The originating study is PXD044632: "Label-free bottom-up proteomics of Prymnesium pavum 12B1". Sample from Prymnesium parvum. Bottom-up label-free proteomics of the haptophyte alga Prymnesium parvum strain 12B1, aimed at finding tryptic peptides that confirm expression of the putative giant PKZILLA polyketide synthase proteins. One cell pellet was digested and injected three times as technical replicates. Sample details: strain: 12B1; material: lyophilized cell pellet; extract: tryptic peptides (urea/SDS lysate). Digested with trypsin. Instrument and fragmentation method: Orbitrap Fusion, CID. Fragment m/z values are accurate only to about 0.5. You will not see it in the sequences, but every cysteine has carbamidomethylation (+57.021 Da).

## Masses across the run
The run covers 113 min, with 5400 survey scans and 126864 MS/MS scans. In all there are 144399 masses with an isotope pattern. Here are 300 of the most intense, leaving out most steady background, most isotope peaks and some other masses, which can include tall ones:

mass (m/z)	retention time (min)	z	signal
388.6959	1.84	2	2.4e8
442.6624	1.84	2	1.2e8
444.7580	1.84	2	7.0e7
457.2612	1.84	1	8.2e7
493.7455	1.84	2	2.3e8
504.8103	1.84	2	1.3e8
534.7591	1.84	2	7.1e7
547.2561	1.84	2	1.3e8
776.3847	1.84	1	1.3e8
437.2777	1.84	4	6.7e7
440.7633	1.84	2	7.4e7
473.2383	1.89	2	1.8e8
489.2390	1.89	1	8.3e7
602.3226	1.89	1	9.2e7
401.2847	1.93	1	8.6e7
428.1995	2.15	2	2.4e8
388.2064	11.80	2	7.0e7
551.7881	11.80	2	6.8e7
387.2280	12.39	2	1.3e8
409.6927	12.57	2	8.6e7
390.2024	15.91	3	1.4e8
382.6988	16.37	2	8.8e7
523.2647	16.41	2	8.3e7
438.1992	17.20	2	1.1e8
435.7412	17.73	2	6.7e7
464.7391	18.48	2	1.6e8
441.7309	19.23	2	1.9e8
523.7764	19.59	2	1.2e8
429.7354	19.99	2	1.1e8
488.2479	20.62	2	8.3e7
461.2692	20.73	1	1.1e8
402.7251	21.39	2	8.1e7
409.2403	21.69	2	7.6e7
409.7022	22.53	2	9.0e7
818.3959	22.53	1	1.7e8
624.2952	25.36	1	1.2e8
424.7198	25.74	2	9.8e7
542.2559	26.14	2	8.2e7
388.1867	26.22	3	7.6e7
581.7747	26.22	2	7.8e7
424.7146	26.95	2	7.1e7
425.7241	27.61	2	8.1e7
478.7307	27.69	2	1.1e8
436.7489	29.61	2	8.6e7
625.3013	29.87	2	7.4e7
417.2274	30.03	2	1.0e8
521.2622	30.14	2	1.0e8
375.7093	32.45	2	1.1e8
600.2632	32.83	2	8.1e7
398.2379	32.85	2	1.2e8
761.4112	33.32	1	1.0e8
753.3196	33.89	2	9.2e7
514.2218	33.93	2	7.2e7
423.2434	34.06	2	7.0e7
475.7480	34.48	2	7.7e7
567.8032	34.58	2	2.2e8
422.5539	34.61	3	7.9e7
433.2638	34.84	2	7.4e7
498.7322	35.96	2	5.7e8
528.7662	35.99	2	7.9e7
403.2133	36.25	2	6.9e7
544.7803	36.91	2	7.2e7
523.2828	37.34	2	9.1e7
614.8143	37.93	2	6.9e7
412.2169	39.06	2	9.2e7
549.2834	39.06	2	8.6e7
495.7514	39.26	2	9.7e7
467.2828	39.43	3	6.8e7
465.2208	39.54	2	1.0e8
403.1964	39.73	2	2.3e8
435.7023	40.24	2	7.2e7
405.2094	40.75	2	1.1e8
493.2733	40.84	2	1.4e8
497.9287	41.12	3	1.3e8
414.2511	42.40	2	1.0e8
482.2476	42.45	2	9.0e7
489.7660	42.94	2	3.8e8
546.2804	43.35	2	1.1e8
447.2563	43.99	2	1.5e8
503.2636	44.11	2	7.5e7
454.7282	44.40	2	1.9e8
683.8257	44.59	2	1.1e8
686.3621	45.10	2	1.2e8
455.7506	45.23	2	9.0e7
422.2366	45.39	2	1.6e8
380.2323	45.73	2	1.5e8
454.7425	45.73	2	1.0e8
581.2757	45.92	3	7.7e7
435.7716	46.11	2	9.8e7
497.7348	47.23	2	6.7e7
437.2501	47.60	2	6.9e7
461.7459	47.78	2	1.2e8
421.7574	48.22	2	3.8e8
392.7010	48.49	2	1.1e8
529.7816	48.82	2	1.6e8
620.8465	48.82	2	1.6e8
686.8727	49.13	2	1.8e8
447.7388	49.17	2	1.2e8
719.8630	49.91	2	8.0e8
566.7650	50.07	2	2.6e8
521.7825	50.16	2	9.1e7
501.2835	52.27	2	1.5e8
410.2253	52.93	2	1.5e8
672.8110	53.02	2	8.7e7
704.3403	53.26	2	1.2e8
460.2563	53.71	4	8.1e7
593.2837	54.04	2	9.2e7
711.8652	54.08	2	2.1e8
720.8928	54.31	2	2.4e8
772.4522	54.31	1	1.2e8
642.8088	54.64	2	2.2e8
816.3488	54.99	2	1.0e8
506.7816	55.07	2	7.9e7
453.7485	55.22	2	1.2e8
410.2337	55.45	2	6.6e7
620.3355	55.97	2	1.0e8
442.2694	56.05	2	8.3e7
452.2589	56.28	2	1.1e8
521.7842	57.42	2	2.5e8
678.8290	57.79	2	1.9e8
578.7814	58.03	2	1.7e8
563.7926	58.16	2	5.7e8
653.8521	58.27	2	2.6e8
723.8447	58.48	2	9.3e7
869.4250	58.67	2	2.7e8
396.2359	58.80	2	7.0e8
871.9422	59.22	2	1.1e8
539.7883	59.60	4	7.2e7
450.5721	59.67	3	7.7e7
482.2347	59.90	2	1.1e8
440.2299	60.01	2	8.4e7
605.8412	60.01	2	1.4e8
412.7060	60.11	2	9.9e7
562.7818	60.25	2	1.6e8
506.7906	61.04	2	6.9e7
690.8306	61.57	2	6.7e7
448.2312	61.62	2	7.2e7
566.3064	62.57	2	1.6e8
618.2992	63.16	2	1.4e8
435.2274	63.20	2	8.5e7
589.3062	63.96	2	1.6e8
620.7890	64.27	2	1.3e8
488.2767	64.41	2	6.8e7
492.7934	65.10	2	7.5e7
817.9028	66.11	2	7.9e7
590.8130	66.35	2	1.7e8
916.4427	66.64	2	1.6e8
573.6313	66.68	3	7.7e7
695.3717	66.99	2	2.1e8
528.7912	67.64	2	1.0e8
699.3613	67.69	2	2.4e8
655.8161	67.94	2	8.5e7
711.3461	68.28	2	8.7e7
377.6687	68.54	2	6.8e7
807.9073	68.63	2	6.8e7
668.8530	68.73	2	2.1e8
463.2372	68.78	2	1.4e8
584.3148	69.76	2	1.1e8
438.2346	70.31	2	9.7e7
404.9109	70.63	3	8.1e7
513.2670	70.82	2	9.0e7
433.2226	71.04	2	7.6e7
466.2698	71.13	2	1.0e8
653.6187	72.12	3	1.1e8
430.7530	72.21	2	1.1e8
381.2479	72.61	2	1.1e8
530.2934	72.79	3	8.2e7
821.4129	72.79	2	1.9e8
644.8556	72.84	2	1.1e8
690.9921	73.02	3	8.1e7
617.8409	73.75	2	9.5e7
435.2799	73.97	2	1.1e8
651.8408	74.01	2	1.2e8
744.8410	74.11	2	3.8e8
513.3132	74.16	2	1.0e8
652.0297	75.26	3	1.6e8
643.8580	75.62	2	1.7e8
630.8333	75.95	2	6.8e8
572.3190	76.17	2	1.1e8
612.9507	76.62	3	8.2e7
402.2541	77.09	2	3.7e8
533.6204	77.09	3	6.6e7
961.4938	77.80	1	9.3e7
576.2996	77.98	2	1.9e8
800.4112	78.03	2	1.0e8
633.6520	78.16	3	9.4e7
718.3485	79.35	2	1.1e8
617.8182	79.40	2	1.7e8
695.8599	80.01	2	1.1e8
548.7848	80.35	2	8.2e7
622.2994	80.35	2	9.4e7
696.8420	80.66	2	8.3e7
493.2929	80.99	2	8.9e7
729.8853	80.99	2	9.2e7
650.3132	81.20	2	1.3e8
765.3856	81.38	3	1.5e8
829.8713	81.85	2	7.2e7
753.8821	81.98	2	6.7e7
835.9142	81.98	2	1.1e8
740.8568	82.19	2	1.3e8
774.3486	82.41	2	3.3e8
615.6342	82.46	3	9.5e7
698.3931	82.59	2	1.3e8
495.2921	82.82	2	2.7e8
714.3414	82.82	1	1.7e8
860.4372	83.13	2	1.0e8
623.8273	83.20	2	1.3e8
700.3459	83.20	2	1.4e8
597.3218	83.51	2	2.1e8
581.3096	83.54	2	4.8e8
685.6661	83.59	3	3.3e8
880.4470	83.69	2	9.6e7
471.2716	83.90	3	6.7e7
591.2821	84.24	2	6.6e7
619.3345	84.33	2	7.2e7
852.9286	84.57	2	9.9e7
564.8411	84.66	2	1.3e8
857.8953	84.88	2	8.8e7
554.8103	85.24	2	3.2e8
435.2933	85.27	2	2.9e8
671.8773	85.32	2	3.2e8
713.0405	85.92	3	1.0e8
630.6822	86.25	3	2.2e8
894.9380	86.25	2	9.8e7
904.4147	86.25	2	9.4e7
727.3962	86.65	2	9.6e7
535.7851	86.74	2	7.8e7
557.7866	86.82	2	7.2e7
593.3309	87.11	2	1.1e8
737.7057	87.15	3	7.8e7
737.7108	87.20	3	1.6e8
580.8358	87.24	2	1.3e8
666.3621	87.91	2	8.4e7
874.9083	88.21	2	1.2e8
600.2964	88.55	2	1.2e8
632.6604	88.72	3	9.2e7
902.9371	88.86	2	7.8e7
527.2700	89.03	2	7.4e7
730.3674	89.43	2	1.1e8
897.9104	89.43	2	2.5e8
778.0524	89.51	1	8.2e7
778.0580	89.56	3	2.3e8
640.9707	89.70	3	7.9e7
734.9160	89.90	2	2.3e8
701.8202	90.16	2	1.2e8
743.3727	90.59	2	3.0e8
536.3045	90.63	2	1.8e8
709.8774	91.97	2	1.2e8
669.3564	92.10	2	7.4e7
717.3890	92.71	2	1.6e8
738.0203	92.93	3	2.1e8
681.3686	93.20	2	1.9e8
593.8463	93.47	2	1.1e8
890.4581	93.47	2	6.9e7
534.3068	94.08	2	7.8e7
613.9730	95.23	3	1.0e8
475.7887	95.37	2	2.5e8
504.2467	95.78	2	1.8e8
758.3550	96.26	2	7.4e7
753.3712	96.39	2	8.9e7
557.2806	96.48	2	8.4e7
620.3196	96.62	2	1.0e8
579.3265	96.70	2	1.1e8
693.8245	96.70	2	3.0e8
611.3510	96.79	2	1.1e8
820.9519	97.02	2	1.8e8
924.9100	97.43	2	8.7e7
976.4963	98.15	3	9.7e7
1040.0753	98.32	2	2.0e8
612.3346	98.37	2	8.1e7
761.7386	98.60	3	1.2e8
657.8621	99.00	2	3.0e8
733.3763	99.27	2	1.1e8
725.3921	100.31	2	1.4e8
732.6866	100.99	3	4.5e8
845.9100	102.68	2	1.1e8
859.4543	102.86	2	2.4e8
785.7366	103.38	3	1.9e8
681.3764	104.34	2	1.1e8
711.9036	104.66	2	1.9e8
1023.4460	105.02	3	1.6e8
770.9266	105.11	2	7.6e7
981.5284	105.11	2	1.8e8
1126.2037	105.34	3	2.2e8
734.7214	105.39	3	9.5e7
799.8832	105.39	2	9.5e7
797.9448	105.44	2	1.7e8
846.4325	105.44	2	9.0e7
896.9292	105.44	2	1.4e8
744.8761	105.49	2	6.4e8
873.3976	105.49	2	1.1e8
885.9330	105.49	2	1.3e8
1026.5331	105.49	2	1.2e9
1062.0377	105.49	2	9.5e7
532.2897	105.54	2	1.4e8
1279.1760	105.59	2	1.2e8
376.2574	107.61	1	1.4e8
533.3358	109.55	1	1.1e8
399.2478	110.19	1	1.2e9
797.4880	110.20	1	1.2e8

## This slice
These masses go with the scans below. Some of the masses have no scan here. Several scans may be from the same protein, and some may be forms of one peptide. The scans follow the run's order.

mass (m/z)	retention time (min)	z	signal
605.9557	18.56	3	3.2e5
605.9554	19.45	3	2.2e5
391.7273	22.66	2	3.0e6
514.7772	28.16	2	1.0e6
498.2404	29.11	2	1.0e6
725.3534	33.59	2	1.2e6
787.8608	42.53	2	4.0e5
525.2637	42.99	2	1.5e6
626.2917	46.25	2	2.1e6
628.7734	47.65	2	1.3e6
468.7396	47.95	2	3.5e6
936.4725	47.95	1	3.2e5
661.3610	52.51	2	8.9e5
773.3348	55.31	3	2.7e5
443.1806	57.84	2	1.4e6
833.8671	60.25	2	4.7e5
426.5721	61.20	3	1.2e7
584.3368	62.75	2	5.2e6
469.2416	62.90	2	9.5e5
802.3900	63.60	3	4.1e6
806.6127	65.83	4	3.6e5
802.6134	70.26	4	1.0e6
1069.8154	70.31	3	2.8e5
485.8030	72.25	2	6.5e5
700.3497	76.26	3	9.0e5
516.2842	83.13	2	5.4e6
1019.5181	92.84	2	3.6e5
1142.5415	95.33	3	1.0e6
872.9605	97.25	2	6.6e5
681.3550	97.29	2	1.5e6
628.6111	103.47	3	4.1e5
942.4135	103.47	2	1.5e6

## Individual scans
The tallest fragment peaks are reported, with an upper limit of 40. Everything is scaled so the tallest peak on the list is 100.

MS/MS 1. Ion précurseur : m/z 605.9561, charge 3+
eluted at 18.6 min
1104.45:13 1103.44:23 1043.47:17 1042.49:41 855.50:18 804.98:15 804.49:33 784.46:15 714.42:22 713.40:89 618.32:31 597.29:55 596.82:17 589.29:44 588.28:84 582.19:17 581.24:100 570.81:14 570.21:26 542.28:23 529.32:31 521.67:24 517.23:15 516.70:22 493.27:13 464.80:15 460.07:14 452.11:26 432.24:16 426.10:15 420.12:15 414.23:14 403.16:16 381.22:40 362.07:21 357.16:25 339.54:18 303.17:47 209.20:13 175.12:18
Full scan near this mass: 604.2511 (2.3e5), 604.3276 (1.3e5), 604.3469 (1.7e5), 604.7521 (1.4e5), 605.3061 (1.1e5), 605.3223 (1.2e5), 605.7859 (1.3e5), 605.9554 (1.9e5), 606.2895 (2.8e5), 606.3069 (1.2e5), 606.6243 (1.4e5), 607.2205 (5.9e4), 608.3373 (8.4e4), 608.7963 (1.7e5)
Hits:
* HADDAAPPADAAP[+15.9949]APEKR (prob. 70%)
* HADDAAPPADAAPAP[+15.9949]EKR (prob. 5%)
Protein: PDZ domain-containing protein (AB1Y20_008294, A0AB34ITX8), if the peptide is right
Peak identities (top candidate):
175.12,y1
303.17,y2
432.24,y3
529.32,y4
713.40,y6
357.16,y6^2
784.46,y7
855.50,y8
521.67,y10^2
570.21,y11^2
618.32,y12^2
460.07,y14^3
804.49,y16^2
209.20,b2
581.24,b6
516.70,b11^2
1103.44,b12
414.23,y3-H2O
582.19,b6 13C
714.42,y6 13C
1104.45,b12 13C

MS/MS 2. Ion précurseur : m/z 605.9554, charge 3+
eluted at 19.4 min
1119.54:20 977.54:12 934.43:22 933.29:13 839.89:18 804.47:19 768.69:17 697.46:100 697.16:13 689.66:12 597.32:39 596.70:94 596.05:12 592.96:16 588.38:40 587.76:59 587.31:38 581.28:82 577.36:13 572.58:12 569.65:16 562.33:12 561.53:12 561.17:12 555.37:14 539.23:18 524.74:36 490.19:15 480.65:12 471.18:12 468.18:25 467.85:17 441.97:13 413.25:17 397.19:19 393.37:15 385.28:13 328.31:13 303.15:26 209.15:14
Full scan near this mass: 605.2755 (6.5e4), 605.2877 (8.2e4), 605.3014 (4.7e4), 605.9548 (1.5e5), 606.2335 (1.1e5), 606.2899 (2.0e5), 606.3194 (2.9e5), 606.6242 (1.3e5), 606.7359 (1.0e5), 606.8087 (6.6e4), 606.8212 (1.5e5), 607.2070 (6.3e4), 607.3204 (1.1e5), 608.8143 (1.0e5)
Hits:
* HADDAAPP[+15.9949]ADAAPAPEKR (prob. 20%)
* HADDAAP[+15.9949]PADAAPAPEKR (prob. 15%)
Protein: PDZ domain-containing protein (AB1Y20_008294, A0AB34ITX8), if the peptide is right
Peak identities (top candidate):
303.15,y2
697.46,y6
689.66,y14^2
804.47,y16^2
839.89,y17^2
209.15,b2
581.28,b6
977.54,b10
524.74,b11^2
1119.54,b12

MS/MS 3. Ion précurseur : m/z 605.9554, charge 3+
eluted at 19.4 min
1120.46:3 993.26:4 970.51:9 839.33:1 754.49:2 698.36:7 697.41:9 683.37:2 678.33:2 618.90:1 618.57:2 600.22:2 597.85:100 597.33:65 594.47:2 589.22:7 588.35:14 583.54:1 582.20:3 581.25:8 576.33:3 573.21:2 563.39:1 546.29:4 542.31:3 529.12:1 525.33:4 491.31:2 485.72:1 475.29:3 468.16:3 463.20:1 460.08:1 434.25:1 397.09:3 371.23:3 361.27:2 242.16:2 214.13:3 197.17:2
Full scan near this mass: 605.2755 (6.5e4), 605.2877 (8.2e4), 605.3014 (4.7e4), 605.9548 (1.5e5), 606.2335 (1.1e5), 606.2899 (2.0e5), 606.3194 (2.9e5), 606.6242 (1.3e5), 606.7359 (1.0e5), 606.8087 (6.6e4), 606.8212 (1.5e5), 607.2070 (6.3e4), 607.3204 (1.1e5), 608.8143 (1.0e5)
Hits: not identified

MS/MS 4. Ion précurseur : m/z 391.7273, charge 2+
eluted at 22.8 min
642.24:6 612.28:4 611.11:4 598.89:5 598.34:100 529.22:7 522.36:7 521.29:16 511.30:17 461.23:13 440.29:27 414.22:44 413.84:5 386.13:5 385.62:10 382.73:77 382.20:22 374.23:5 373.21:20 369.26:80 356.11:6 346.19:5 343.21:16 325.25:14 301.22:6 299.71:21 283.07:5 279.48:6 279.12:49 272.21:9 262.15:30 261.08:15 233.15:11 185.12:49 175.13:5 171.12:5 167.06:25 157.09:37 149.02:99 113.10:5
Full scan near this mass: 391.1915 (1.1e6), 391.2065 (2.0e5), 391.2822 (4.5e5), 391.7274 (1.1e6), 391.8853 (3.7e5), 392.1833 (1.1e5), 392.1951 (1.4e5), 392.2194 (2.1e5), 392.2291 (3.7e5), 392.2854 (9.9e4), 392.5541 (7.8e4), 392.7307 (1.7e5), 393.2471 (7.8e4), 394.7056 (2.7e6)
Hits:
* AISAAPPR (prob. 98%)
Protein: PDZ domain-containing protein (AB1Y20_008294, A0AB34ITX8)
Peak identities:
175.13,y1
369.26,y3
440.29,y4
598.34,y6
299.71,y6^2
185.12,b2
343.21,b4
414.22,b5
167.06,b2-H2O
325.25,b4-H2O
157.09,a2 or y1-H2O
272.21,y2 or b3
511.30,y5 or b6
382.73,prec-H2O^2

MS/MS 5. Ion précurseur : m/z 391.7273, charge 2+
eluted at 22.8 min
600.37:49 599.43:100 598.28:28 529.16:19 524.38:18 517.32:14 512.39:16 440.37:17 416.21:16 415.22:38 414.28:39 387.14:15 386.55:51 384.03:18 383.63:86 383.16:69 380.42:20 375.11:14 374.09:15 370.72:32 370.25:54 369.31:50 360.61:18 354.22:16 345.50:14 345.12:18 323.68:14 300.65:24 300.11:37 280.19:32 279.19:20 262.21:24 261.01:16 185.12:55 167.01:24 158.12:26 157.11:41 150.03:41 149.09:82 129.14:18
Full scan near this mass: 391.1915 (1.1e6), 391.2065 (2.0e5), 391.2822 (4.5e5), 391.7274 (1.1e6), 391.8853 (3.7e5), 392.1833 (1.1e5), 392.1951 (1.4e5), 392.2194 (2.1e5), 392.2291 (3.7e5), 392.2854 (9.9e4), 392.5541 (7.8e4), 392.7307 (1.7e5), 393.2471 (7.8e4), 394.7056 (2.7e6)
The same precursor as scan 4 and at about the same time. Recurring here: scan 4's b2, b5, y3, y4 and y6.
Hits:
* AISAAPPR (prob. 85%)
Protein: PDZ domain-containing protein (AB1Y20_008294, A0AB34ITX8)
Peak identities:
369.31,y3
440.37,y4
598.28,y6
185.12,b2
414.28,b5
167.01,b2-H2O
157.11,a2 or y1-H2O
383.16,prec-H2O^2

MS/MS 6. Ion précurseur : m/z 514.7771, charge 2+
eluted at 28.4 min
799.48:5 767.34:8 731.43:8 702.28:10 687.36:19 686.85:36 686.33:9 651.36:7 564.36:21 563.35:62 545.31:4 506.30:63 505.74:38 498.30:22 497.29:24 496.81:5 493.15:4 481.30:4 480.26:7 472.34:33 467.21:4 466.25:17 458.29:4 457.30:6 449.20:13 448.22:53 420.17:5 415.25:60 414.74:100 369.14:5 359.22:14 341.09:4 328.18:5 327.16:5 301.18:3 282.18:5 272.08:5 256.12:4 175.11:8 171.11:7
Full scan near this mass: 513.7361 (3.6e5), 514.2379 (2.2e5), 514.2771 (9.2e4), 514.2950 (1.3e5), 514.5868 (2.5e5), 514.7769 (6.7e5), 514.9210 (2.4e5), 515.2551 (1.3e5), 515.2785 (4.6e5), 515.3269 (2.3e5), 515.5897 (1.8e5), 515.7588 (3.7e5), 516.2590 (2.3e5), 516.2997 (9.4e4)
Hits:
* EAPPAPPPPR (prob. 99%)
Protein: PDZ domain-containing protein (AB1Y20_008294, A0AB34ITX8)
Peak identities:
175.11,y1
272.08,y2
369.14,y3
563.35,y5
282.18,y5^2
731.43,y7
414.74,y8^2
448.22,b5-H2O or y4-H2O
466.25,y4 or b5
505.74,prec-H2O^2
564.36,y5 13C

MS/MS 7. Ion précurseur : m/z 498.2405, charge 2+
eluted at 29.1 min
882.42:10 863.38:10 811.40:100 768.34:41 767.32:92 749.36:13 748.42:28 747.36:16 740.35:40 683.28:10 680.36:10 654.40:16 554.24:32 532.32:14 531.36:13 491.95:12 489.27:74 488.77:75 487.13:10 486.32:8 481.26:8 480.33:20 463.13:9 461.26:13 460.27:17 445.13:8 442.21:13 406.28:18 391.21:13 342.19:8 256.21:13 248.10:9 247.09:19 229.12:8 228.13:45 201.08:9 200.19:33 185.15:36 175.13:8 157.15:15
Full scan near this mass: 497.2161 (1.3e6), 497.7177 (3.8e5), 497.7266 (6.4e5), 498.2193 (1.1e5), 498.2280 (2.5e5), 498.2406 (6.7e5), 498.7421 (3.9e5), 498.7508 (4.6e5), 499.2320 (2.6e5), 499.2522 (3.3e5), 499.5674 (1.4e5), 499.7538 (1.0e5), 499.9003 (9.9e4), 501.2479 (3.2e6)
Hits:
* LAAGEYSER (prob. 99%)
Protein: Ubiquitin carboxyl-terminal hydrolase (AB1Y20_011212, A0AB34IM87)
Peak identities:
175.13,y1
391.21,y3
554.24,y4
683.28,y5
342.19,y5^2
740.35,y6
811.40,y7
406.28,y7^2
882.42,y8
185.15,b2
256.21,b3
442.21,b5
228.13,a3
157.15,a2 or y1-H2O
488.77,prec-H2O^2

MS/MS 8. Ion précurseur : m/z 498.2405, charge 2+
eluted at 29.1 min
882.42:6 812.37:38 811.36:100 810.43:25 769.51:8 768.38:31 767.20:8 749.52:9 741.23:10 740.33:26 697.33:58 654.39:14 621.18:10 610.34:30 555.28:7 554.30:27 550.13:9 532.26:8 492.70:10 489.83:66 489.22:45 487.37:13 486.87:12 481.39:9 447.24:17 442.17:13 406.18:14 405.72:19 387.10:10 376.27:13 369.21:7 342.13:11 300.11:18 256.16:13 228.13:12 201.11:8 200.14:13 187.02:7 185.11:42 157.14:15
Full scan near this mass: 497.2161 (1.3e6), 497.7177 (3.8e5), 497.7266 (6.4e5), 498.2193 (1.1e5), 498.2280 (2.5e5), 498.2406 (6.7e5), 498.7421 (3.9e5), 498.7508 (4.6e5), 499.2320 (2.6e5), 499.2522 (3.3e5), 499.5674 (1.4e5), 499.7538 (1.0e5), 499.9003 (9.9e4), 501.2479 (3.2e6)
The same precursor as scan 7 and at about the same time. Shared peaks include scan 7's b3, b5, y4, y5^2, y6, y7, y7^2 and y8.
Hits:
* LAAGEYSER (prob. 99%)
Protein: Ubiquitin carboxyl-terminal hydrolase (AB1Y20_011212, A0AB34IM87)
Peak identities:
554.30,y4
342.13,y5^2
740.33,y6
811.36,y7
406.18,y7^2
882.42,y8
185.11,b2
256.16,b3
442.17,b5
228.13,a3
157.14,a2 or y1-H2O
489.22,prec-H2O^2
555.28,y4 13C
741.23,y6 13C
812.37,y7 13C

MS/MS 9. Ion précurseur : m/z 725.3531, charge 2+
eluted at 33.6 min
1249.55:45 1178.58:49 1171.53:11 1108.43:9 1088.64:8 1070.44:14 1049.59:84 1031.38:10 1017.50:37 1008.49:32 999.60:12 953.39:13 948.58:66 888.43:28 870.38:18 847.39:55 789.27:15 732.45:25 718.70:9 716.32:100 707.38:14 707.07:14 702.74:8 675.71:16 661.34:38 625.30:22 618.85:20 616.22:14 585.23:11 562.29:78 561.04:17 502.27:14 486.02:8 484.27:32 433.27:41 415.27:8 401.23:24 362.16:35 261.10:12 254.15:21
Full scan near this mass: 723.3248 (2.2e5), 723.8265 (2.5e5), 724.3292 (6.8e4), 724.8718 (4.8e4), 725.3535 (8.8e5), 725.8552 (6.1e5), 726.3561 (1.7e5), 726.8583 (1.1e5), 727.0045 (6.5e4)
Hits:
* VTAETTDAVEATNK (prob. 99%)
Protein: Zn(2)-C6 fungal-type domain-containing protein (AB1Y20_000950, A0AB34K6W8)
Peak identities:
261.10,y2
362.16,y3
433.27,y4
562.29,y5
661.34,y6
732.45,y7
847.39,y8
948.58,y9
1049.59,y10
1178.58,y11
1249.55,y12
625.30,y12^2
401.23,b4
502.27,b5
789.27,b8
888.43,b9
1017.50,b10
1088.64,b11
254.15,b3-H2O
484.27,b5-H2O
585.23,b6-H2O
870.38,b9-H2O
1070.44,b11-H2O
1171.53,b12-H2O
415.27,y4-H2O or y8-H2O^2
716.32,prec-H2O^2

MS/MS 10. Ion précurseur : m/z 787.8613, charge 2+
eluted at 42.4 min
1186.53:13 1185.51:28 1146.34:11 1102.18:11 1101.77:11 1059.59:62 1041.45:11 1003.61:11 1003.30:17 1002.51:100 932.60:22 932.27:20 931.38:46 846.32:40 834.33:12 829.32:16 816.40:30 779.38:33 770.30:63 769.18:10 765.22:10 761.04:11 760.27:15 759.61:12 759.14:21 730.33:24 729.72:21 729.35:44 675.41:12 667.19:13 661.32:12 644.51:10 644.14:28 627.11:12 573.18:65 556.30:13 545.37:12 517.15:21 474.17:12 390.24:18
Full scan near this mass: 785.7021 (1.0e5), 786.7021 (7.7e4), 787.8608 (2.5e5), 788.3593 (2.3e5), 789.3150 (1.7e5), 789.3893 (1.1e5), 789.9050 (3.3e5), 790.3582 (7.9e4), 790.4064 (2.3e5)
Hits:
* ACQNVADSPELSQR (prob. 90%)
Protein: Tetratricopeptide repeat protein 30 (AB1Y20_000279, A0AB34K5E6)
Peak identities:
390.24,y3
729.35,y6
816.40,y7
931.38,y8
1002.51,y9
474.17,b4
573.18,b5
644.14,b6
846.32,b8
1185.51,b11
556.30,b5-NH3
829.32,b8-NH3
932.27,y8 13C
1186.53,b11 13C

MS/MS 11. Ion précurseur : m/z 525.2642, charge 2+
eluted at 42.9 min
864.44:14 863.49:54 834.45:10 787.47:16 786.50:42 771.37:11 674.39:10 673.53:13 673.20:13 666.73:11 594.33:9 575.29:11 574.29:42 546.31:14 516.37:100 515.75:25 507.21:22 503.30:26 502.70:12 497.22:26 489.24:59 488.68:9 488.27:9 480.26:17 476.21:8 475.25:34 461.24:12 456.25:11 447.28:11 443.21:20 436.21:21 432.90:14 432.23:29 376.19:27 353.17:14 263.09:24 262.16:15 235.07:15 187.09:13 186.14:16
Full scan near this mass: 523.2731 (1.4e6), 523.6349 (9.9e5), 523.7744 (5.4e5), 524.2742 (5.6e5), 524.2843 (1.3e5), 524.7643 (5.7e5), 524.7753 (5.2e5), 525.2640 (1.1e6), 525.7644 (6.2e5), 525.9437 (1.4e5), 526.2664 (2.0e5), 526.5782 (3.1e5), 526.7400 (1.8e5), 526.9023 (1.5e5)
Hits:
* MMLVAGNANK via the M+1 peak (prob. 60%)
Protein: ribose-phosphate diphosphokinase (AB1Y20_003267, A0AB34JD79), if the peptide is right
Peak identities:
503.30,y5
574.29,y6
673.53,y7
786.50,y8
263.09,b2
376.19,b3
475.25,b4
546.31,b5
771.37,b8-NH3
235.07,a2
447.28,a4
515.75,prec-H2O^2
476.21,b4 13C
575.29,y6 13C
787.47,y8 13C

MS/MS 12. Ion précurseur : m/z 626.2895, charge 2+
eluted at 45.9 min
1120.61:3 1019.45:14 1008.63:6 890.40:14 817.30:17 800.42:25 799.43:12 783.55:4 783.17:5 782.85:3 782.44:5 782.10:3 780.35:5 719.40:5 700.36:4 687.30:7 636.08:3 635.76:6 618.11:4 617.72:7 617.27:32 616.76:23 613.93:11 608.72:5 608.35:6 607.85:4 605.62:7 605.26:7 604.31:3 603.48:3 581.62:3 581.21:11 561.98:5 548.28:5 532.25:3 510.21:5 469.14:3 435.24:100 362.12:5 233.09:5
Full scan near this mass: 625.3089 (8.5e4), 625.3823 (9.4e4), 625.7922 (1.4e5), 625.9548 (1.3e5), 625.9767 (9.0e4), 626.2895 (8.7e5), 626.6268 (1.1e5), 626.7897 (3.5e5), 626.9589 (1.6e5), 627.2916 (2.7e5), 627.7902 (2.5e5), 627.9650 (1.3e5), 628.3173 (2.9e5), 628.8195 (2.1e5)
Hits:
* MTEGNNGLPYR (prob. 99%)
Protein: Peptidase M20 dimerisation domain-containing protein (AB1Y20_011787, A0AB34IKZ5)
Peak identities:
435.24,y3
548.28,y4
605.26,y5
719.40,y6
890.40,y8
1019.45,y9
510.21,y9^2
1120.61,y10
233.09,b2
362.12,b3
817.30,b8
687.30,b7-NH3
799.43,b8-H2O
800.42,b8-NH3
617.27,prec-H2O^2

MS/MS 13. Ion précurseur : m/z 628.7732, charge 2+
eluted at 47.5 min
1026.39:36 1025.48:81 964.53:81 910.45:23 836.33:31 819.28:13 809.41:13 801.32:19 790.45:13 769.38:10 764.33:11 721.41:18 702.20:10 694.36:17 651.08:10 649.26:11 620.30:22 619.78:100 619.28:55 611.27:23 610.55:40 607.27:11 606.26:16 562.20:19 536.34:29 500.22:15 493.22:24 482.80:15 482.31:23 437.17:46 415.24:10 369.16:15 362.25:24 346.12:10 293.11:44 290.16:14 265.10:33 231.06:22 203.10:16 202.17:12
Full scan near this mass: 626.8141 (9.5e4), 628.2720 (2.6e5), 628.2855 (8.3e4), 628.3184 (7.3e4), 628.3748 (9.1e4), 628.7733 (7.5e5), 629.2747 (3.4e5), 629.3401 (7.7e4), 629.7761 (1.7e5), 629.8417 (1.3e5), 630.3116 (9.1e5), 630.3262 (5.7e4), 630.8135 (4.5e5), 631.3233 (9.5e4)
Hits:
* YEQDDLMNTK (prob. 98%)
Protein: Tetratricopeptide repeat protein 30 (AB1Y20_000279, A0AB34K5E6)
Peak identities:
362.25,y3
493.22,y4
606.26,y5
721.41,y6
836.33,y7
964.53,y8
482.80,y8^2
293.11,b2
536.34,b4
651.08,b5
764.33,b6
231.06,y2-NH3
819.28,y7-NH3
265.10,a2
619.78,prec-H2O^2

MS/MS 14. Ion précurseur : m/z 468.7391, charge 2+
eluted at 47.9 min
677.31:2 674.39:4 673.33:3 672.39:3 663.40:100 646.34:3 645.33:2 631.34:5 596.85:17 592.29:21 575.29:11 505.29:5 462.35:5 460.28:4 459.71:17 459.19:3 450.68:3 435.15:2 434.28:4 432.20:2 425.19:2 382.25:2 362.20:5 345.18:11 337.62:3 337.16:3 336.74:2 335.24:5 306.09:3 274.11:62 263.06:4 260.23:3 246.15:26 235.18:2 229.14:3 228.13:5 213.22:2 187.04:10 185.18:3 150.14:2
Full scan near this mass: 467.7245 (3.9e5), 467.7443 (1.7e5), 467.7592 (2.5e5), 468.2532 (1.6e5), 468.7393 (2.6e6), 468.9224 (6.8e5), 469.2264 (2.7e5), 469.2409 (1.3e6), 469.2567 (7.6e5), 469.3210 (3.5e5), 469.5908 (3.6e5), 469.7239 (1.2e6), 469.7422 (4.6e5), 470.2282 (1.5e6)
Hits:
* SWASAVTSK (prob. 99%)
Protein: PDZ domain-containing protein (AB1Y20_008294, A0AB34ITX8)
Peak identities:
335.24,y3
434.28,y4
505.29,y5
592.29,y6
663.40,y7
274.11,b2
345.18,b3
432.20,b4
575.29,y6-NH3
645.33,y7-H2O
646.34,y7-NH3
246.15,a2
459.71,prec-H2O^2

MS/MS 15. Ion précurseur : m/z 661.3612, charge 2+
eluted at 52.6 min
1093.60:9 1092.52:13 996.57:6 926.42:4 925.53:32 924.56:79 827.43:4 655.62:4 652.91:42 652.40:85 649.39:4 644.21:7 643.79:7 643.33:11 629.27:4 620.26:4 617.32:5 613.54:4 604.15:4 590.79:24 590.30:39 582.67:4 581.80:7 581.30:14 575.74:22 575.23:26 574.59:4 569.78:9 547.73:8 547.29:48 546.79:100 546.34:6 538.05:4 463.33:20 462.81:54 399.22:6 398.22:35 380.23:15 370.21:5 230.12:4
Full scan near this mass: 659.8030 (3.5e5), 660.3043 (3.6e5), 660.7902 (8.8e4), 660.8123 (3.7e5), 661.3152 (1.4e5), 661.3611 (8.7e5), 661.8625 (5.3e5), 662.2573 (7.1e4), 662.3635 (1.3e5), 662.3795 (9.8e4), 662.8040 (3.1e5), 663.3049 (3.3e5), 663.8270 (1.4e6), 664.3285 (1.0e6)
Hits:
* AASPAPPAAASLAAR (prob. 90%)
Protein: PDZ domain-containing protein (AB1Y20_008294, A0AB34ITX8)
Peak identities:
827.43,y9
924.56,y10
462.81,y10^2
1092.52,y12
546.79,y12^2
590.30,y13^2
230.12,b3
398.22,b5
581.30,y13-H2O^2
380.23,b5-H2O
370.21,a5
652.40,prec-H2O^2
399.22,b5 13C
925.53,y10 13C
1093.60,y12 13C

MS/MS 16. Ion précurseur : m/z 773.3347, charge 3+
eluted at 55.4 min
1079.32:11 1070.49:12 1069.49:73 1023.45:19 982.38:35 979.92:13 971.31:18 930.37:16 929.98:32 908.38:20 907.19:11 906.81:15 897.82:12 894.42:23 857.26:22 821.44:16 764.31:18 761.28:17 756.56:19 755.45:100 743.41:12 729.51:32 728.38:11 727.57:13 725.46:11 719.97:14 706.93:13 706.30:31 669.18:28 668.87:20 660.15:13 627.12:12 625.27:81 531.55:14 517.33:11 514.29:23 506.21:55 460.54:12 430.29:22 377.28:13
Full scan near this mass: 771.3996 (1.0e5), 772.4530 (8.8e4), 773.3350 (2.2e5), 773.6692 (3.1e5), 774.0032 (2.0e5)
Hits:
* AASMVAGAHGESPEDSDTVEMAR (prob. 99%)
Protein: CYRIA/CYRIB Rac1 binding domain-containing protein (AB1Y20_013454, A0AB34IF62)
Peak identities:
377.28,y3
506.21,y4
706.30,y6
821.44,y7
908.38,y8
1023.45,y9
625.27,y11^2
668.87,y12^2
894.42,y17^2
929.98,y18^2
979.92,y19^2
982.38,b11
1069.49,b12
906.81,b19^2
971.31,b20^2
1070.49,b12 13C

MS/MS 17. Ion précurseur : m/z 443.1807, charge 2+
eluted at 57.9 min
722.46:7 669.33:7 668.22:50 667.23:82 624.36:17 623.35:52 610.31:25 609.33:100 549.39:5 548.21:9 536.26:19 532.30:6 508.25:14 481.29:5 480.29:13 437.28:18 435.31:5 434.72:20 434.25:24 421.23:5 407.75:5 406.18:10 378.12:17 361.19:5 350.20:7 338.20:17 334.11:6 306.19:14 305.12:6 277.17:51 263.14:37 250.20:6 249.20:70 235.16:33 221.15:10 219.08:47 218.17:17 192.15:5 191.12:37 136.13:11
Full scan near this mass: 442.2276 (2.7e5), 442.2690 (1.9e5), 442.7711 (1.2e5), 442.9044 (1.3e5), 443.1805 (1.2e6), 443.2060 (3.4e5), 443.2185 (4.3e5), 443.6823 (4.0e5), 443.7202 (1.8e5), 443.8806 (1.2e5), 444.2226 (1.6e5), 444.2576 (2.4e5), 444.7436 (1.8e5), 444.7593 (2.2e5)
Hits:
* AFMDDMR (prob. 99%)
Protein: DFDF domain-containing protein (AB1Y20_005389, A0AB34J635)
Peak identities:
306.19,y2
421.23,y3
536.26,y4
667.23,y5
334.11,y5^2
407.75,y6^2
219.08,b2
350.20,b3
191.12,a2
434.25,prec-H2O^2

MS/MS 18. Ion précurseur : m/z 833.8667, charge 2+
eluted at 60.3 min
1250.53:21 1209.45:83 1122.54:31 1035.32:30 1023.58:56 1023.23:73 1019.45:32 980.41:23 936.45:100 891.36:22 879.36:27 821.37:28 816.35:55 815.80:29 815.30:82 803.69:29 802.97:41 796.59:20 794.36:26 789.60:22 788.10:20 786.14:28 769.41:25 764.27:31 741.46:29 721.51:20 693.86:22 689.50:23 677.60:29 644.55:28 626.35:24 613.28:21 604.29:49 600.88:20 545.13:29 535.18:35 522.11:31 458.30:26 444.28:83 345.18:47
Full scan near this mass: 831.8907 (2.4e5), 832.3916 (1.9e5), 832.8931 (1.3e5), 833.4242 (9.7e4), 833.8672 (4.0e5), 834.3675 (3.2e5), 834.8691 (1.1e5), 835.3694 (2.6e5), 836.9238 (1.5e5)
Hits:
* LACLSVSGDCCPTAR (prob. 99%)
Protein: IPT/TIG domain-containing protein (AB1Y20_011453, A0AB34IPK9)
Peak identities:
444.28,y4
604.29,y5
764.27,y6
879.36,y7
936.45,y8
1023.23,y9
1122.54,y10
1209.45,y11
345.18,b3
458.30,b4
545.13,b5
644.55,b6
626.35,b6-H2O

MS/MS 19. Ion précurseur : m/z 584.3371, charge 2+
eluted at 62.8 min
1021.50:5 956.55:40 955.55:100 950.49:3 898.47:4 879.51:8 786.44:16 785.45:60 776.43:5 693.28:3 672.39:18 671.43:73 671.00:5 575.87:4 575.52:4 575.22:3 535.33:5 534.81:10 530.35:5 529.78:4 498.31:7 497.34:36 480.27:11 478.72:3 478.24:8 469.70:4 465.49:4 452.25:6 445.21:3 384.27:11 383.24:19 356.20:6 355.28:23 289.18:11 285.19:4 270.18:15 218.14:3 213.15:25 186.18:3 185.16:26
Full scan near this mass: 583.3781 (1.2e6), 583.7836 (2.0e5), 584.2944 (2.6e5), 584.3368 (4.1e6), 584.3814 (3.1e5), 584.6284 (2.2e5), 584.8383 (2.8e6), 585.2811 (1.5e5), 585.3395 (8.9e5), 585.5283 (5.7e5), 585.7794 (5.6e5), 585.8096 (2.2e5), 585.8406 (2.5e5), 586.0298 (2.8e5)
Hits:
* VIGLNPEGVAAK (prob. 99%)
Protein: PDZ domain-containing protein (AB1Y20_008294, A0AB34ITX8)
Peak identities:
218.14,y2
289.18,y3
445.21,y5
671.43,y7
785.45,y8
898.47,y9
955.55,y10
478.24,y10^2
534.81,y11^2
213.15,b2
270.18,b3
383.24,b4
497.34,b5
879.51,b9
950.49,b10
1021.50,b11
480.27,b5-NH3
185.16,a2
355.28,a4
575.52,prec-H2O^2
498.31,b5 13C
672.39,y7 13C
786.44,y8 13C
956.55,y10 13C

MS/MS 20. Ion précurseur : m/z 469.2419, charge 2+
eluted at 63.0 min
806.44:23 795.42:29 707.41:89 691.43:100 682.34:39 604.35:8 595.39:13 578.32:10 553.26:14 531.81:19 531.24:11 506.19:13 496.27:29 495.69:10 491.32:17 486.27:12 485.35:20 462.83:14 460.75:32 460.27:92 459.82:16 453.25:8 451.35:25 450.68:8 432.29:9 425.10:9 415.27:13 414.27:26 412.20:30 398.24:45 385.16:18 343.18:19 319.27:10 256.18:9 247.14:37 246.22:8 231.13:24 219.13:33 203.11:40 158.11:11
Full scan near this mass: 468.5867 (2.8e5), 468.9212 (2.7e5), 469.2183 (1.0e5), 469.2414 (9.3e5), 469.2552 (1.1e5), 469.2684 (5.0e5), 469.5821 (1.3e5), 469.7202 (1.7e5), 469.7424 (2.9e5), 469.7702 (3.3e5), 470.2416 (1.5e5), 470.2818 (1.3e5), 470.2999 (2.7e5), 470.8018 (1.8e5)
Hits:
* AAIEFQMK (prob. 99%)
Protein: Tetratricopeptide repeat protein 30 (AB1Y20_000279, A0AB34K5E6)
Peak identities:
553.26,y4
682.34,y5
795.42,y6
398.24,y6^2
256.18,b3
385.16,b4
460.27,prec-H2O^2

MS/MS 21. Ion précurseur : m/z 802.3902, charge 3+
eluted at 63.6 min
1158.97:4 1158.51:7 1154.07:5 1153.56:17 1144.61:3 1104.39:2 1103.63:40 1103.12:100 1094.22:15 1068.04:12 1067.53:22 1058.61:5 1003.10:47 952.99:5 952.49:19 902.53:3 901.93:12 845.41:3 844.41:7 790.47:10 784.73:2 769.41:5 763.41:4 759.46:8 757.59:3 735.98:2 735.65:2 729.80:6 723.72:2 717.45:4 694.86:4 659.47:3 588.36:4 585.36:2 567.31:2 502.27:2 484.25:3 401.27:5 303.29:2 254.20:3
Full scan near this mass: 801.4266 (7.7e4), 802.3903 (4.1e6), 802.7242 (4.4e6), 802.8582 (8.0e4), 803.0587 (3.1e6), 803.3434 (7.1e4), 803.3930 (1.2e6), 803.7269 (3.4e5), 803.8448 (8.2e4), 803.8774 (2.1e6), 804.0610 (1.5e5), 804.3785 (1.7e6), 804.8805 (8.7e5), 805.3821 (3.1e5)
Hits:
* VTAETTDAVEATNKEQEAVDGVK (prob. 99%)
Protein: Zn(2)-C6 fungal-type domain-containing protein (AB1Y20_000950, A0AB34K6W8)
Peak identities:
303.29,y3
588.36,y6
717.45,y7
659.47,y12^2
694.86,y13^2
759.46,y14^2
844.41,y16^2
901.93,y17^2
952.49,y18^2
1003.10,y19^2
1067.53,y20^2
1103.12,y21^2
1153.56,y22^2
502.27,b5
1058.61,y20-H2O^2
1094.22,y21-H2O^2
1144.61,y22-H2O^2
254.20,b3-H2O
484.25,b5-H2O
585.36,b6-H2O

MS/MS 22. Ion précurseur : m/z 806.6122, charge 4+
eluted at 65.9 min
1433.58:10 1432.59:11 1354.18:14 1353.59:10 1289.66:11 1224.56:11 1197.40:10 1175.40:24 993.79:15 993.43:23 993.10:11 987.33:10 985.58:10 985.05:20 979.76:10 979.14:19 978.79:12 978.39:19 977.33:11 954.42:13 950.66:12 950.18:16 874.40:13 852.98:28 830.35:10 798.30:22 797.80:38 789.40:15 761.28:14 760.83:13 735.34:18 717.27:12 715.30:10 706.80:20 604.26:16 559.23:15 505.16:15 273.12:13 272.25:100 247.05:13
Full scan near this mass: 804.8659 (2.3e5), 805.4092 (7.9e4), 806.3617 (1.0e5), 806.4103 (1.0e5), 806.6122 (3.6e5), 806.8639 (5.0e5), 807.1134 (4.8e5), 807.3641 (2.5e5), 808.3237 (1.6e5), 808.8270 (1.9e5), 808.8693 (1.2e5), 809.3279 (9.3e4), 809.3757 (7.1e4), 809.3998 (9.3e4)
Hits:
* M[+15.9949]VEEVMSRPETSQPDDQVYRPSMAGDPR (prob. 85%)
Protein: PDZ domain-containing protein (AB1Y20_008294, A0AB34ITX8)
Peak identities:
272.25,y2
830.35,y8
874.40,y23^3
950.18,y25^3
993.43,y26^3
247.05,b2
505.16,b4
604.26,b5
735.34,b6
978.39,b8
760.83,b13^2
1197.40,b20^2
1289.66,b22^2
985.05,b26^3
715.30,y7-H2O
717.27,b6-H2O or y19^3

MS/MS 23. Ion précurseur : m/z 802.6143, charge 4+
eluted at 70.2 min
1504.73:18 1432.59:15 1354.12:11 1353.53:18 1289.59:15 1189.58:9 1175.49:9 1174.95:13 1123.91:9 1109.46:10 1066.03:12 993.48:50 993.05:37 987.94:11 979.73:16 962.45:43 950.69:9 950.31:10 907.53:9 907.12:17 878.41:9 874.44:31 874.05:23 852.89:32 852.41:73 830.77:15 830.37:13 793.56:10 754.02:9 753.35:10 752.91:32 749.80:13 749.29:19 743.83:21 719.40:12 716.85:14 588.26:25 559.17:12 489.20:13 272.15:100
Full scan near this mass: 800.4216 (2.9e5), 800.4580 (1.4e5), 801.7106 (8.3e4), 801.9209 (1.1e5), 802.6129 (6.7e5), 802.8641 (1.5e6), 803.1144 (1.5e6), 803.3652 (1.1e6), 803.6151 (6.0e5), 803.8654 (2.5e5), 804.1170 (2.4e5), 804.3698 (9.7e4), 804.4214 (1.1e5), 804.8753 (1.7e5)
Compared with scan 22, this peptide measures about 15.99 Da lighter. Shared peaks include scan 22's y2, y8, y23^3, y25^3 and y26^3. Shifted by that mass, divided by the ion's charge: scan 22's b4 to 489.20, b5 to 588.26, b6 to 719.40, b8 to 962.45, b13^2 to 752.91.
Hits:
* MVEEVMSRPETSQPDDQVYRPSMAGDPR (prob. 90%)
Protein: PDZ domain-containing protein (AB1Y20_008294, A0AB34ITX8)
Peak identities:
272.15,y2
830.37,y8
852.41,y15^2
1123.91,y20^2
830.77,y22^3
874.44,y23^3
950.31,y25^3
993.48,y26^3
489.20,b4
588.26,b5
719.40,b6
962.45,b8
1289.59,b11
1504.73,b13
752.91,b13^2
1189.58,b20^2
793.56,b20^3
979.73,b26^3
1066.03,y19-H2O^2

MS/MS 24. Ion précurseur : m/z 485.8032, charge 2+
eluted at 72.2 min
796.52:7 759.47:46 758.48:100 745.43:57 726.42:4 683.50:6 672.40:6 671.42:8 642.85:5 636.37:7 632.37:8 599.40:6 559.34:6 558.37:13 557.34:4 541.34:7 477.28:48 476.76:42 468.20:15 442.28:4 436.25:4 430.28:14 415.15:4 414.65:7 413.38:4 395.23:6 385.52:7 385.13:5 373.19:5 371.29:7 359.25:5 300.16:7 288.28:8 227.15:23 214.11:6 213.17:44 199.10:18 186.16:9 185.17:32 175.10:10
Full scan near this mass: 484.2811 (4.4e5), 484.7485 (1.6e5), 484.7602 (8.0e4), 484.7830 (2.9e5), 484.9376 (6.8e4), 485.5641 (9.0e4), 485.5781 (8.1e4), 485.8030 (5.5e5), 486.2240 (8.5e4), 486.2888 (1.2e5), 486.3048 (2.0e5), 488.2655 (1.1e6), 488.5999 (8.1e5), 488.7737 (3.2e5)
Hits:
* VLSLQAAIR (prob. 99%)
Protein: Tetratricopeptide repeat protein 30 (AB1Y20_000279, A0AB34K5E6)
Peak identities:
175.10,y1
288.28,y2
359.25,y3
430.28,y4
558.37,y5
671.42,y6
758.48,y7
436.25,y8^2
213.17,b2
300.16,b3
413.38,b4
683.50,b7
796.52,b8
395.23,b4-H2O
185.17,a2
477.28,prec-H2O^2
559.34,y5 13C
759.47,y7 13C

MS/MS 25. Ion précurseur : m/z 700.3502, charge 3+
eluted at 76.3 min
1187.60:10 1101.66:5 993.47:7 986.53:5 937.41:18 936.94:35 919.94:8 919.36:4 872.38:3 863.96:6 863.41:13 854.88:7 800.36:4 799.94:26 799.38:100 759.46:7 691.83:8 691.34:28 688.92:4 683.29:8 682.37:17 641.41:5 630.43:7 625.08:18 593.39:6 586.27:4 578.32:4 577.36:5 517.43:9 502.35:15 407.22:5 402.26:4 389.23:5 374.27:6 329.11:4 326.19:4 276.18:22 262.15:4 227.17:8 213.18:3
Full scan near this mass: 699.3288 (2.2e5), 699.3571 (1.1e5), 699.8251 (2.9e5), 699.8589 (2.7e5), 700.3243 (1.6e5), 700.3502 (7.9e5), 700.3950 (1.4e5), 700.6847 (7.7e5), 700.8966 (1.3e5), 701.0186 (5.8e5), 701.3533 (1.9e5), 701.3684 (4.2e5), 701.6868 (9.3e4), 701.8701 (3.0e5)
Hits:
* LLFQPAEEGPGGAKPMVDDK (prob. 90%)
Protein: Peptidase M20 dimerisation domain-containing protein (AB1Y20_011787, A0AB34IKZ5)
Peak identities:
262.15,y2
586.27,y12^2
863.41,y17^2
936.94,y18^2
625.08,y18^3
993.47,y19^2
227.17,b2
374.27,b3
502.35,b4
919.36,b18^2
577.36,y12-H2O^2
799.38,b7 or y16^2

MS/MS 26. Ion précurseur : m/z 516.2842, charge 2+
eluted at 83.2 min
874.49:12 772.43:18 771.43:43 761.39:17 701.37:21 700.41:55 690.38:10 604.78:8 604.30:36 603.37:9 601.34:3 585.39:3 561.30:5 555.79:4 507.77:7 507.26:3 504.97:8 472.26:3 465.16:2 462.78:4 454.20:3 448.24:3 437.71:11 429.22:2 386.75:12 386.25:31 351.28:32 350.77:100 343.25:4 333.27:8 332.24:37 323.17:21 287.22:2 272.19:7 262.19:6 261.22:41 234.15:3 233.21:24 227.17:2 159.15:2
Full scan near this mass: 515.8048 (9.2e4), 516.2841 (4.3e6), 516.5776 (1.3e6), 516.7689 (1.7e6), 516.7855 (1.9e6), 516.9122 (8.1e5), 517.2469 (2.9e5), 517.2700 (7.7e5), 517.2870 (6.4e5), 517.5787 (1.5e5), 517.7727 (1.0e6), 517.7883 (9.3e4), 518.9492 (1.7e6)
Hits:
* FLAPPSPFR (prob. 90%)
Protein: PDZ domain-containing protein (AB1Y20_008294, A0AB34ITX8)
Peak identities:
603.37,y5
700.41,y6
350.77,y6^2
771.43,y7
386.25,y7^2
261.22,b2
332.24,b3
429.22,b4
233.21,a2
507.26,prec-H2O^2
701.37,y6 13C
772.43,y7 13C

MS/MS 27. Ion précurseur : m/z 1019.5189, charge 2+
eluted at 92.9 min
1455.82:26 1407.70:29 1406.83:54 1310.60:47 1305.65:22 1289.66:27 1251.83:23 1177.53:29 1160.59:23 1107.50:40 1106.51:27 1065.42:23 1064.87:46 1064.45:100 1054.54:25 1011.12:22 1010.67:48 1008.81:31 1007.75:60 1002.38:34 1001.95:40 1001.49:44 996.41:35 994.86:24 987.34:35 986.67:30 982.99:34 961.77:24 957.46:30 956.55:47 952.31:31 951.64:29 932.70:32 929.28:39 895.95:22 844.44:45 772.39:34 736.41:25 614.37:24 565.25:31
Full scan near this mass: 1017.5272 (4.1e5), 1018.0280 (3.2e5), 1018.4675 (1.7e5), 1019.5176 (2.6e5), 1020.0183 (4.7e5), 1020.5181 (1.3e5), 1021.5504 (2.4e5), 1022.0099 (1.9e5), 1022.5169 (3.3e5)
Hits:
* TAMGTGLGTAIGGGGLSAYGAVR (prob. 60%)
Protein: Tetratricopeptide repeat protein 30 (AB1Y20_000279, A0AB34K5E6), if the peptide is right
Peak identities:
565.25,y5
1007.75,y11
1064.45,y12
1177.53,y13
1406.83,y16
1160.59,y13-NH3
614.37,b7-H2O
772.39,b9-H2O
1455.82,b18-H2O
1010.67,prec-H2O^2
1008.81,y11 13C
1407.70,y16 13C

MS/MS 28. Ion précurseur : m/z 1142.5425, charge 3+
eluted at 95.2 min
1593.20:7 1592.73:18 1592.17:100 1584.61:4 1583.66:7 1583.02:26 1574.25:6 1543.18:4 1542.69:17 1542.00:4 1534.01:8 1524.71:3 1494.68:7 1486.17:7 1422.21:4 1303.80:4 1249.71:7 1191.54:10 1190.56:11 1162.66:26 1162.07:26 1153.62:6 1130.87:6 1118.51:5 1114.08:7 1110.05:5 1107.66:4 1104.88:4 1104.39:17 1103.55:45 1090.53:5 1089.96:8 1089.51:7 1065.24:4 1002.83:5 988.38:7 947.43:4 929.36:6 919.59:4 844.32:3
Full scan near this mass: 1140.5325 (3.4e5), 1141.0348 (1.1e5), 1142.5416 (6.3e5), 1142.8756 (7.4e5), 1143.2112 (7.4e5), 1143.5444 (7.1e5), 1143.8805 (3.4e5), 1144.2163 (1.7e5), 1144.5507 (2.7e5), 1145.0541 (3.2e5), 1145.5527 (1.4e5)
Hits:
* GTEDVKGDADDPPPVLAESQTLTCEDTQLVPK (prob. 90%)
Protein: Zn(2)-C6 fungal-type domain-containing protein (AB1Y20_000950, A0AB34K6W8)
Peak identities:
929.36,y8
1089.51,y9
1190.56,y10
1065.24,y19^2
1162.07,y21^2
988.38,b10
1103.55,b11
947.43,b19^2
1118.51,b22^2
1542.69,b29^2
1592.17,b30^2
1534.01,b29-NH3^2
1583.02,b30-H2O^2
1104.39,b11 13C
1191.54,y10 13C

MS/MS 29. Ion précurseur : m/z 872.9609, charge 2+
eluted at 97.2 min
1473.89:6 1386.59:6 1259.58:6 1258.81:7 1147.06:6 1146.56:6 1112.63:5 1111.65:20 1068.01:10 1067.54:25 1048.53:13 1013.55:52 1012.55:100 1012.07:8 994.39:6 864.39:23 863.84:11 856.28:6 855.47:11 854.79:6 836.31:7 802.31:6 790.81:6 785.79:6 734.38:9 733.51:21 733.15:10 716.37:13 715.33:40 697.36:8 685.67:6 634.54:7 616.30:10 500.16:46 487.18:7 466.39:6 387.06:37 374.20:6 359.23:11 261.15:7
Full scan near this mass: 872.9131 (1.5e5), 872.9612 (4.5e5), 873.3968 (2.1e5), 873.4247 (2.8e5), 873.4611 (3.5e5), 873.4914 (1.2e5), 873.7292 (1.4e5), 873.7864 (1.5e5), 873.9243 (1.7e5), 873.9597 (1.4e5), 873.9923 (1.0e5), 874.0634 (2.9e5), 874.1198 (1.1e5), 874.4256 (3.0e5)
Hits:
* ATLGGSFVPLNSLESPR (prob. 90%)
Protein: Solute carrier family 40 protein (AB1Y20_021690, A0AB34JJ00)
Peak identities:
359.23,y3
802.31,y7
1012.55,y9
1111.65,y10
1258.81,y11
487.18,b6
634.54,b7
733.51,b8
1386.59,b14
1473.89,b15
994.39,y9-H2O
616.30,b7-H2O
715.33,b8-H2O
863.84,prec-H2O^2
716.37,b8-H2O 13C
734.38,b8 13C
1013.55,y9 13C
1112.63,y10 13C

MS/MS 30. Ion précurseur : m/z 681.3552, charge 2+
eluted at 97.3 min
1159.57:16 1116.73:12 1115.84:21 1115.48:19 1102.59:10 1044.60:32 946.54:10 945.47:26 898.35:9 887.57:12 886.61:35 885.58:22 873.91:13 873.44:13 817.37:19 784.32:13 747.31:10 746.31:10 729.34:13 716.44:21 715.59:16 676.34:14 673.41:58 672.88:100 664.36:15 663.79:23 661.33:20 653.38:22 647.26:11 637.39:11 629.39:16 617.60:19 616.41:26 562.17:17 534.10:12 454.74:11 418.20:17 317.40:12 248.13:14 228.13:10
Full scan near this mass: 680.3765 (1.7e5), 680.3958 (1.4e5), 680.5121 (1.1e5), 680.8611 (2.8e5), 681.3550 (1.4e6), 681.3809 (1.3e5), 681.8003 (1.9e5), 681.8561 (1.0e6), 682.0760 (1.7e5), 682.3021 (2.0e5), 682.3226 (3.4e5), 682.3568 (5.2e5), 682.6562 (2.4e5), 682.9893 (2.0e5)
Hits:
* SCAGTGLVADILGK (prob. 99%)
Protein: Peptidase M20 dimerisation domain-containing protein (AB1Y20_011787, A0AB34IKZ5)
Peak identities:
317.40,y3
616.41,y6
715.59,y7
885.58,y9
248.13,b2
534.10,b6
647.26,b7
746.31,b8
817.37,b9

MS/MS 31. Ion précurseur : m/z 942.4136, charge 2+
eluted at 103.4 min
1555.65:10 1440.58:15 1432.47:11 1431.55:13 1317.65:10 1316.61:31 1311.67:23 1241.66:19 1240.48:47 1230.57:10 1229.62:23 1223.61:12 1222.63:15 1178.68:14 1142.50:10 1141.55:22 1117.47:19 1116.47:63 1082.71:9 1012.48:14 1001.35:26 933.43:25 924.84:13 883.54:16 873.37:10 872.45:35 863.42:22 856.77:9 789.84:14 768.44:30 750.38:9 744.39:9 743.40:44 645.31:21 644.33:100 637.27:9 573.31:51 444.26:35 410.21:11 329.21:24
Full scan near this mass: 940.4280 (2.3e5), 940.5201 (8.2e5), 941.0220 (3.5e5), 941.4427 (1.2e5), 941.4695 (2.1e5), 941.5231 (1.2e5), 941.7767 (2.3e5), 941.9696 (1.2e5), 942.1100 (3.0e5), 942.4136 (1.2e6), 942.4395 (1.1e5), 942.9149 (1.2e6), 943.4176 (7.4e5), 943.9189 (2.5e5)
Hits:
* SAFFDSLDEEVAEDGPR (prob. 99%)
Protein: DFDF domain-containing protein (AB1Y20_005389, A0AB34J635)
Peak identities:
329.21,y3
444.26,y4
573.31,y5
644.33,y6
743.40,y7
872.45,y8
1001.35,y9
1116.47,y10
1229.62,y11
1316.61,y12
1431.55,y13
789.84,y14^2
863.42,y15^2
768.44,b7
883.54,b8
1012.48,b9
1141.55,b10
1240.48,b11
1311.67,b12
1440.58,b13
1555.65,b14
637.27,b6-H2O
750.38,b7-H2O
1222.63,b11-H2O
933.43,prec-H2O^2
645.31,y6 13C
744.39,y7 13C
873.37,y8 13C
1117.47,y10 13C
1142.50,b10 13C
1223.61,b11-H2O 13C
1230.57,y11 13C
1241.66,b11 13C
1317.65,y12 13C
1432.47,y13 13C

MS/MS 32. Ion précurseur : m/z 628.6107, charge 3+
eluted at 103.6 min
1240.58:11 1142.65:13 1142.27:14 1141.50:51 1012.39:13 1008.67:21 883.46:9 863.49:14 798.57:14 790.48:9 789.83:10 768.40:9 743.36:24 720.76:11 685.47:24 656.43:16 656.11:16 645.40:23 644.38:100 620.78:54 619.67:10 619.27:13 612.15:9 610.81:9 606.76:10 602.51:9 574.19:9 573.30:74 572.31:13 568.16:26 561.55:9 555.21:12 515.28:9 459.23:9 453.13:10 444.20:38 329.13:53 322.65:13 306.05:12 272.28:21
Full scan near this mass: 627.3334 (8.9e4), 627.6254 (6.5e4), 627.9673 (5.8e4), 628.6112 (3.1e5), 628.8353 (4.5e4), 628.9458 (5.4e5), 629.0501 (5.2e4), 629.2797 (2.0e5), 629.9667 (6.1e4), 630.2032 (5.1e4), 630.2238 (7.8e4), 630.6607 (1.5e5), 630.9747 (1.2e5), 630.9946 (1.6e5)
The same neutral mass as scan 31, in a different charge state and at about the same time. Recurring here: that scan's b11, y3, y4, y5, y6, y7, y14^2 and y15^2.
Hits:
* SAFFDSLDEEVAEDGPR (prob. 99%)
Protein: DFDF domain-containing protein (AB1Y20_005389, A0AB34J635)
Peak identities:
272.28,y2
329.13,y3
444.20,y4
573.30,y5
644.38,y6
322.65,y6^2
743.36,y7
789.83,y14^2
863.49,y15^2
306.05,b3
453.13,b4
568.16,b5
768.40,b7
883.46,b8
1012.39,b9
1141.50,b10
1240.58,b11
620.78,b11^2
656.11,b12^2
720.76,b13^2
555.21,y5-H2O
574.19,y5 13C
645.40,y6 13C

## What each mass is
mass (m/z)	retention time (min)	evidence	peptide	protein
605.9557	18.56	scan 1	HADDAAPPADAAP[+15.9949]APEKR (uncertain)	PDZ domain-containing protein (A0AB34ITX8), if the peptide is right
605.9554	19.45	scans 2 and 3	HADDAAPP[+15.9949]ADAAPAPEKR (only a guess)	PDZ domain-containing protein (A0AB34ITX8), if the peptide is right
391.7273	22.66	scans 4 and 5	AISAAPPR	PDZ domain-containing protein (A0AB34ITX8)
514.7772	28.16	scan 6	EAPPAPPPPR	PDZ domain-containing protein (A0AB34ITX8)
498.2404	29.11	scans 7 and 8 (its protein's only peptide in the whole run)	LAAGEYSER	Ubiquitin carboxyl-terminal hydrolase (A0AB34IM87) (rests on one peptide)
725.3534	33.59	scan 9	VTAETTDAVEATNK	Zn(2)-C6 fungal-type domain-containing protein (A0AB34K6W8)
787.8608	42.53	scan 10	ACQNVADSPELSQR	Tetratricopeptide repeat protein 30 (A0AB34K5E6)
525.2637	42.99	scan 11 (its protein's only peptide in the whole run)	MMLVAGNANK via the M+1 peak (uncertain)	ribose-phosphate diphosphokinase (A0AB34JD79), if the peptide is right (rests on one peptide)
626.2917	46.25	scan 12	MTEGNNGLPYR	Peptidase M20 dimerisation domain-containing protein (A0AB34IKZ5)
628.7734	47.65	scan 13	YEQDDLMNTK	Tetratricopeptide repeat protein 30 (A0AB34K5E6)
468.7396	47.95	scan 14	SWASAVTSK	PDZ domain-containing protein (A0AB34ITX8)
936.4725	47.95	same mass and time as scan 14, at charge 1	SWASAVTSK	PDZ domain-containing protein (A0AB34ITX8)
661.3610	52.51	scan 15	AASPAPPAAASLAAR	PDZ domain-containing protein (A0AB34ITX8)
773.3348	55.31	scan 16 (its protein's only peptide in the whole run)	AASMVAGAHGESPEDSDTVEMAR	CYRIA/CYRIB Rac1 binding domain-containing protein (A0AB34IF62) (rests on one peptide)
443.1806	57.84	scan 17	AFMDDMR	DFDF domain-containing protein (A0AB34J635)
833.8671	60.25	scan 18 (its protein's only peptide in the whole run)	LACLSVSGDCCPTAR	IPT/TIG domain-containing protein (A0AB34IPK9) (rests on one peptide)
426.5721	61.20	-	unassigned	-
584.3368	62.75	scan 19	VIGLNPEGVAAK	PDZ domain-containing protein (A0AB34ITX8)
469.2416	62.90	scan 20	AAIEFQMK	Tetratricopeptide repeat protein 30 (A0AB34K5E6)
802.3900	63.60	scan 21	VTAETTDAVEATNKEQEAVDGVK	Zn(2)-C6 fungal-type domain-containing protein (A0AB34K6W8)
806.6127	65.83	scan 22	M[+15.9949]VEEVMSRPETSQPDDQVYRPSMAGDPR	PDZ domain-containing protein (A0AB34ITX8)
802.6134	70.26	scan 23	MVEEVMSRPETSQPDDQVYRPSMAGDPR	PDZ domain-containing protein (A0AB34ITX8)
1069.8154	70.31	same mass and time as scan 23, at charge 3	MVEEVMSRPETSQPDDQVYRPSMAGDPR	PDZ domain-containing protein (A0AB34ITX8)
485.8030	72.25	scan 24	VLSLQAAIR	Tetratricopeptide repeat protein 30 (A0AB34K5E6)
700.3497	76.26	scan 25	LLFQPAEEGPGGAKPMVDDK	Peptidase M20 dimerisation domain-containing protein (A0AB34IKZ5)
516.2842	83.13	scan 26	FLAPPSPFR	PDZ domain-containing protein (A0AB34ITX8)
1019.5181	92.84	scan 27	TAMGTGLGTAIGGGGLSAYGAVR (uncertain)	Tetratricopeptide repeat protein 30 (A0AB34K5E6), if the peptide is right
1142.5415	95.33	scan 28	GTEDVKGDADDPPPVLAESQTLTCEDTQLVPK	Zn(2)-C6 fungal-type domain-containing protein (A0AB34K6W8)
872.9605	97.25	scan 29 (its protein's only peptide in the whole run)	ATLGGSFVPLNSLESPR	Solute carrier family 40 protein (A0AB34JJ00) (rests on one peptide)
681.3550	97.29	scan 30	SCAGTGLVADILGK	Peptidase M20 dimerisation domain-containing protein (A0AB34IKZ5)
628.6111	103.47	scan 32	SAFFDSLDEEVAEDGPR	DFDF domain-containing protein (A0AB34J635)
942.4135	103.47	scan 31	SAFFDSLDEEVAEDGPR	DFDF domain-containing protein (A0AB34J635)

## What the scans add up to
- Scans 4, 5, 6, 14, 15, 19, 22, 23 and 26: 7 peptides of PDZ domain-containing protein (AB1Y20_008294, A0AB34ITX8). These scans cover residues 5-13, 71-85, 123-134, 225-232, 308-317, 551-559 and 618-645 of its 718 residues. Scans 1 and 2 may belong here too.
- Scans 9, 21 and 28: 3 peptides of Zn(2)-C6 fungal-type domain-containing protein (AB1Y20_000950, A0AB34K6W8). These scans cover residues 2-56 of its 401 residues.
- Scans 10, 13, 20 and 24: 4 peptides of Tetratricopeptide repeat protein 30 (AB1Y20_000279, A0AB34K5E6). These scans cover residues 131-163 and 286-293 of its 688 residues. Scan 27 may belong here too.
- Scans 12, 25 and 30: 3 peptides of Peptidase M20 dimerisation domain-containing protein (AB1Y20_011787, A0AB34IKZ5). These scans cover residues 116-129, 152-162 and 203-222 of its 526 residues.
- Scans 17, 31 and 32: 2 peptides of DFDF domain-containing protein (AB1Y20_005389, A0AB34J635). These scans cover residues 265-281 and 285-291 of its 426 residues.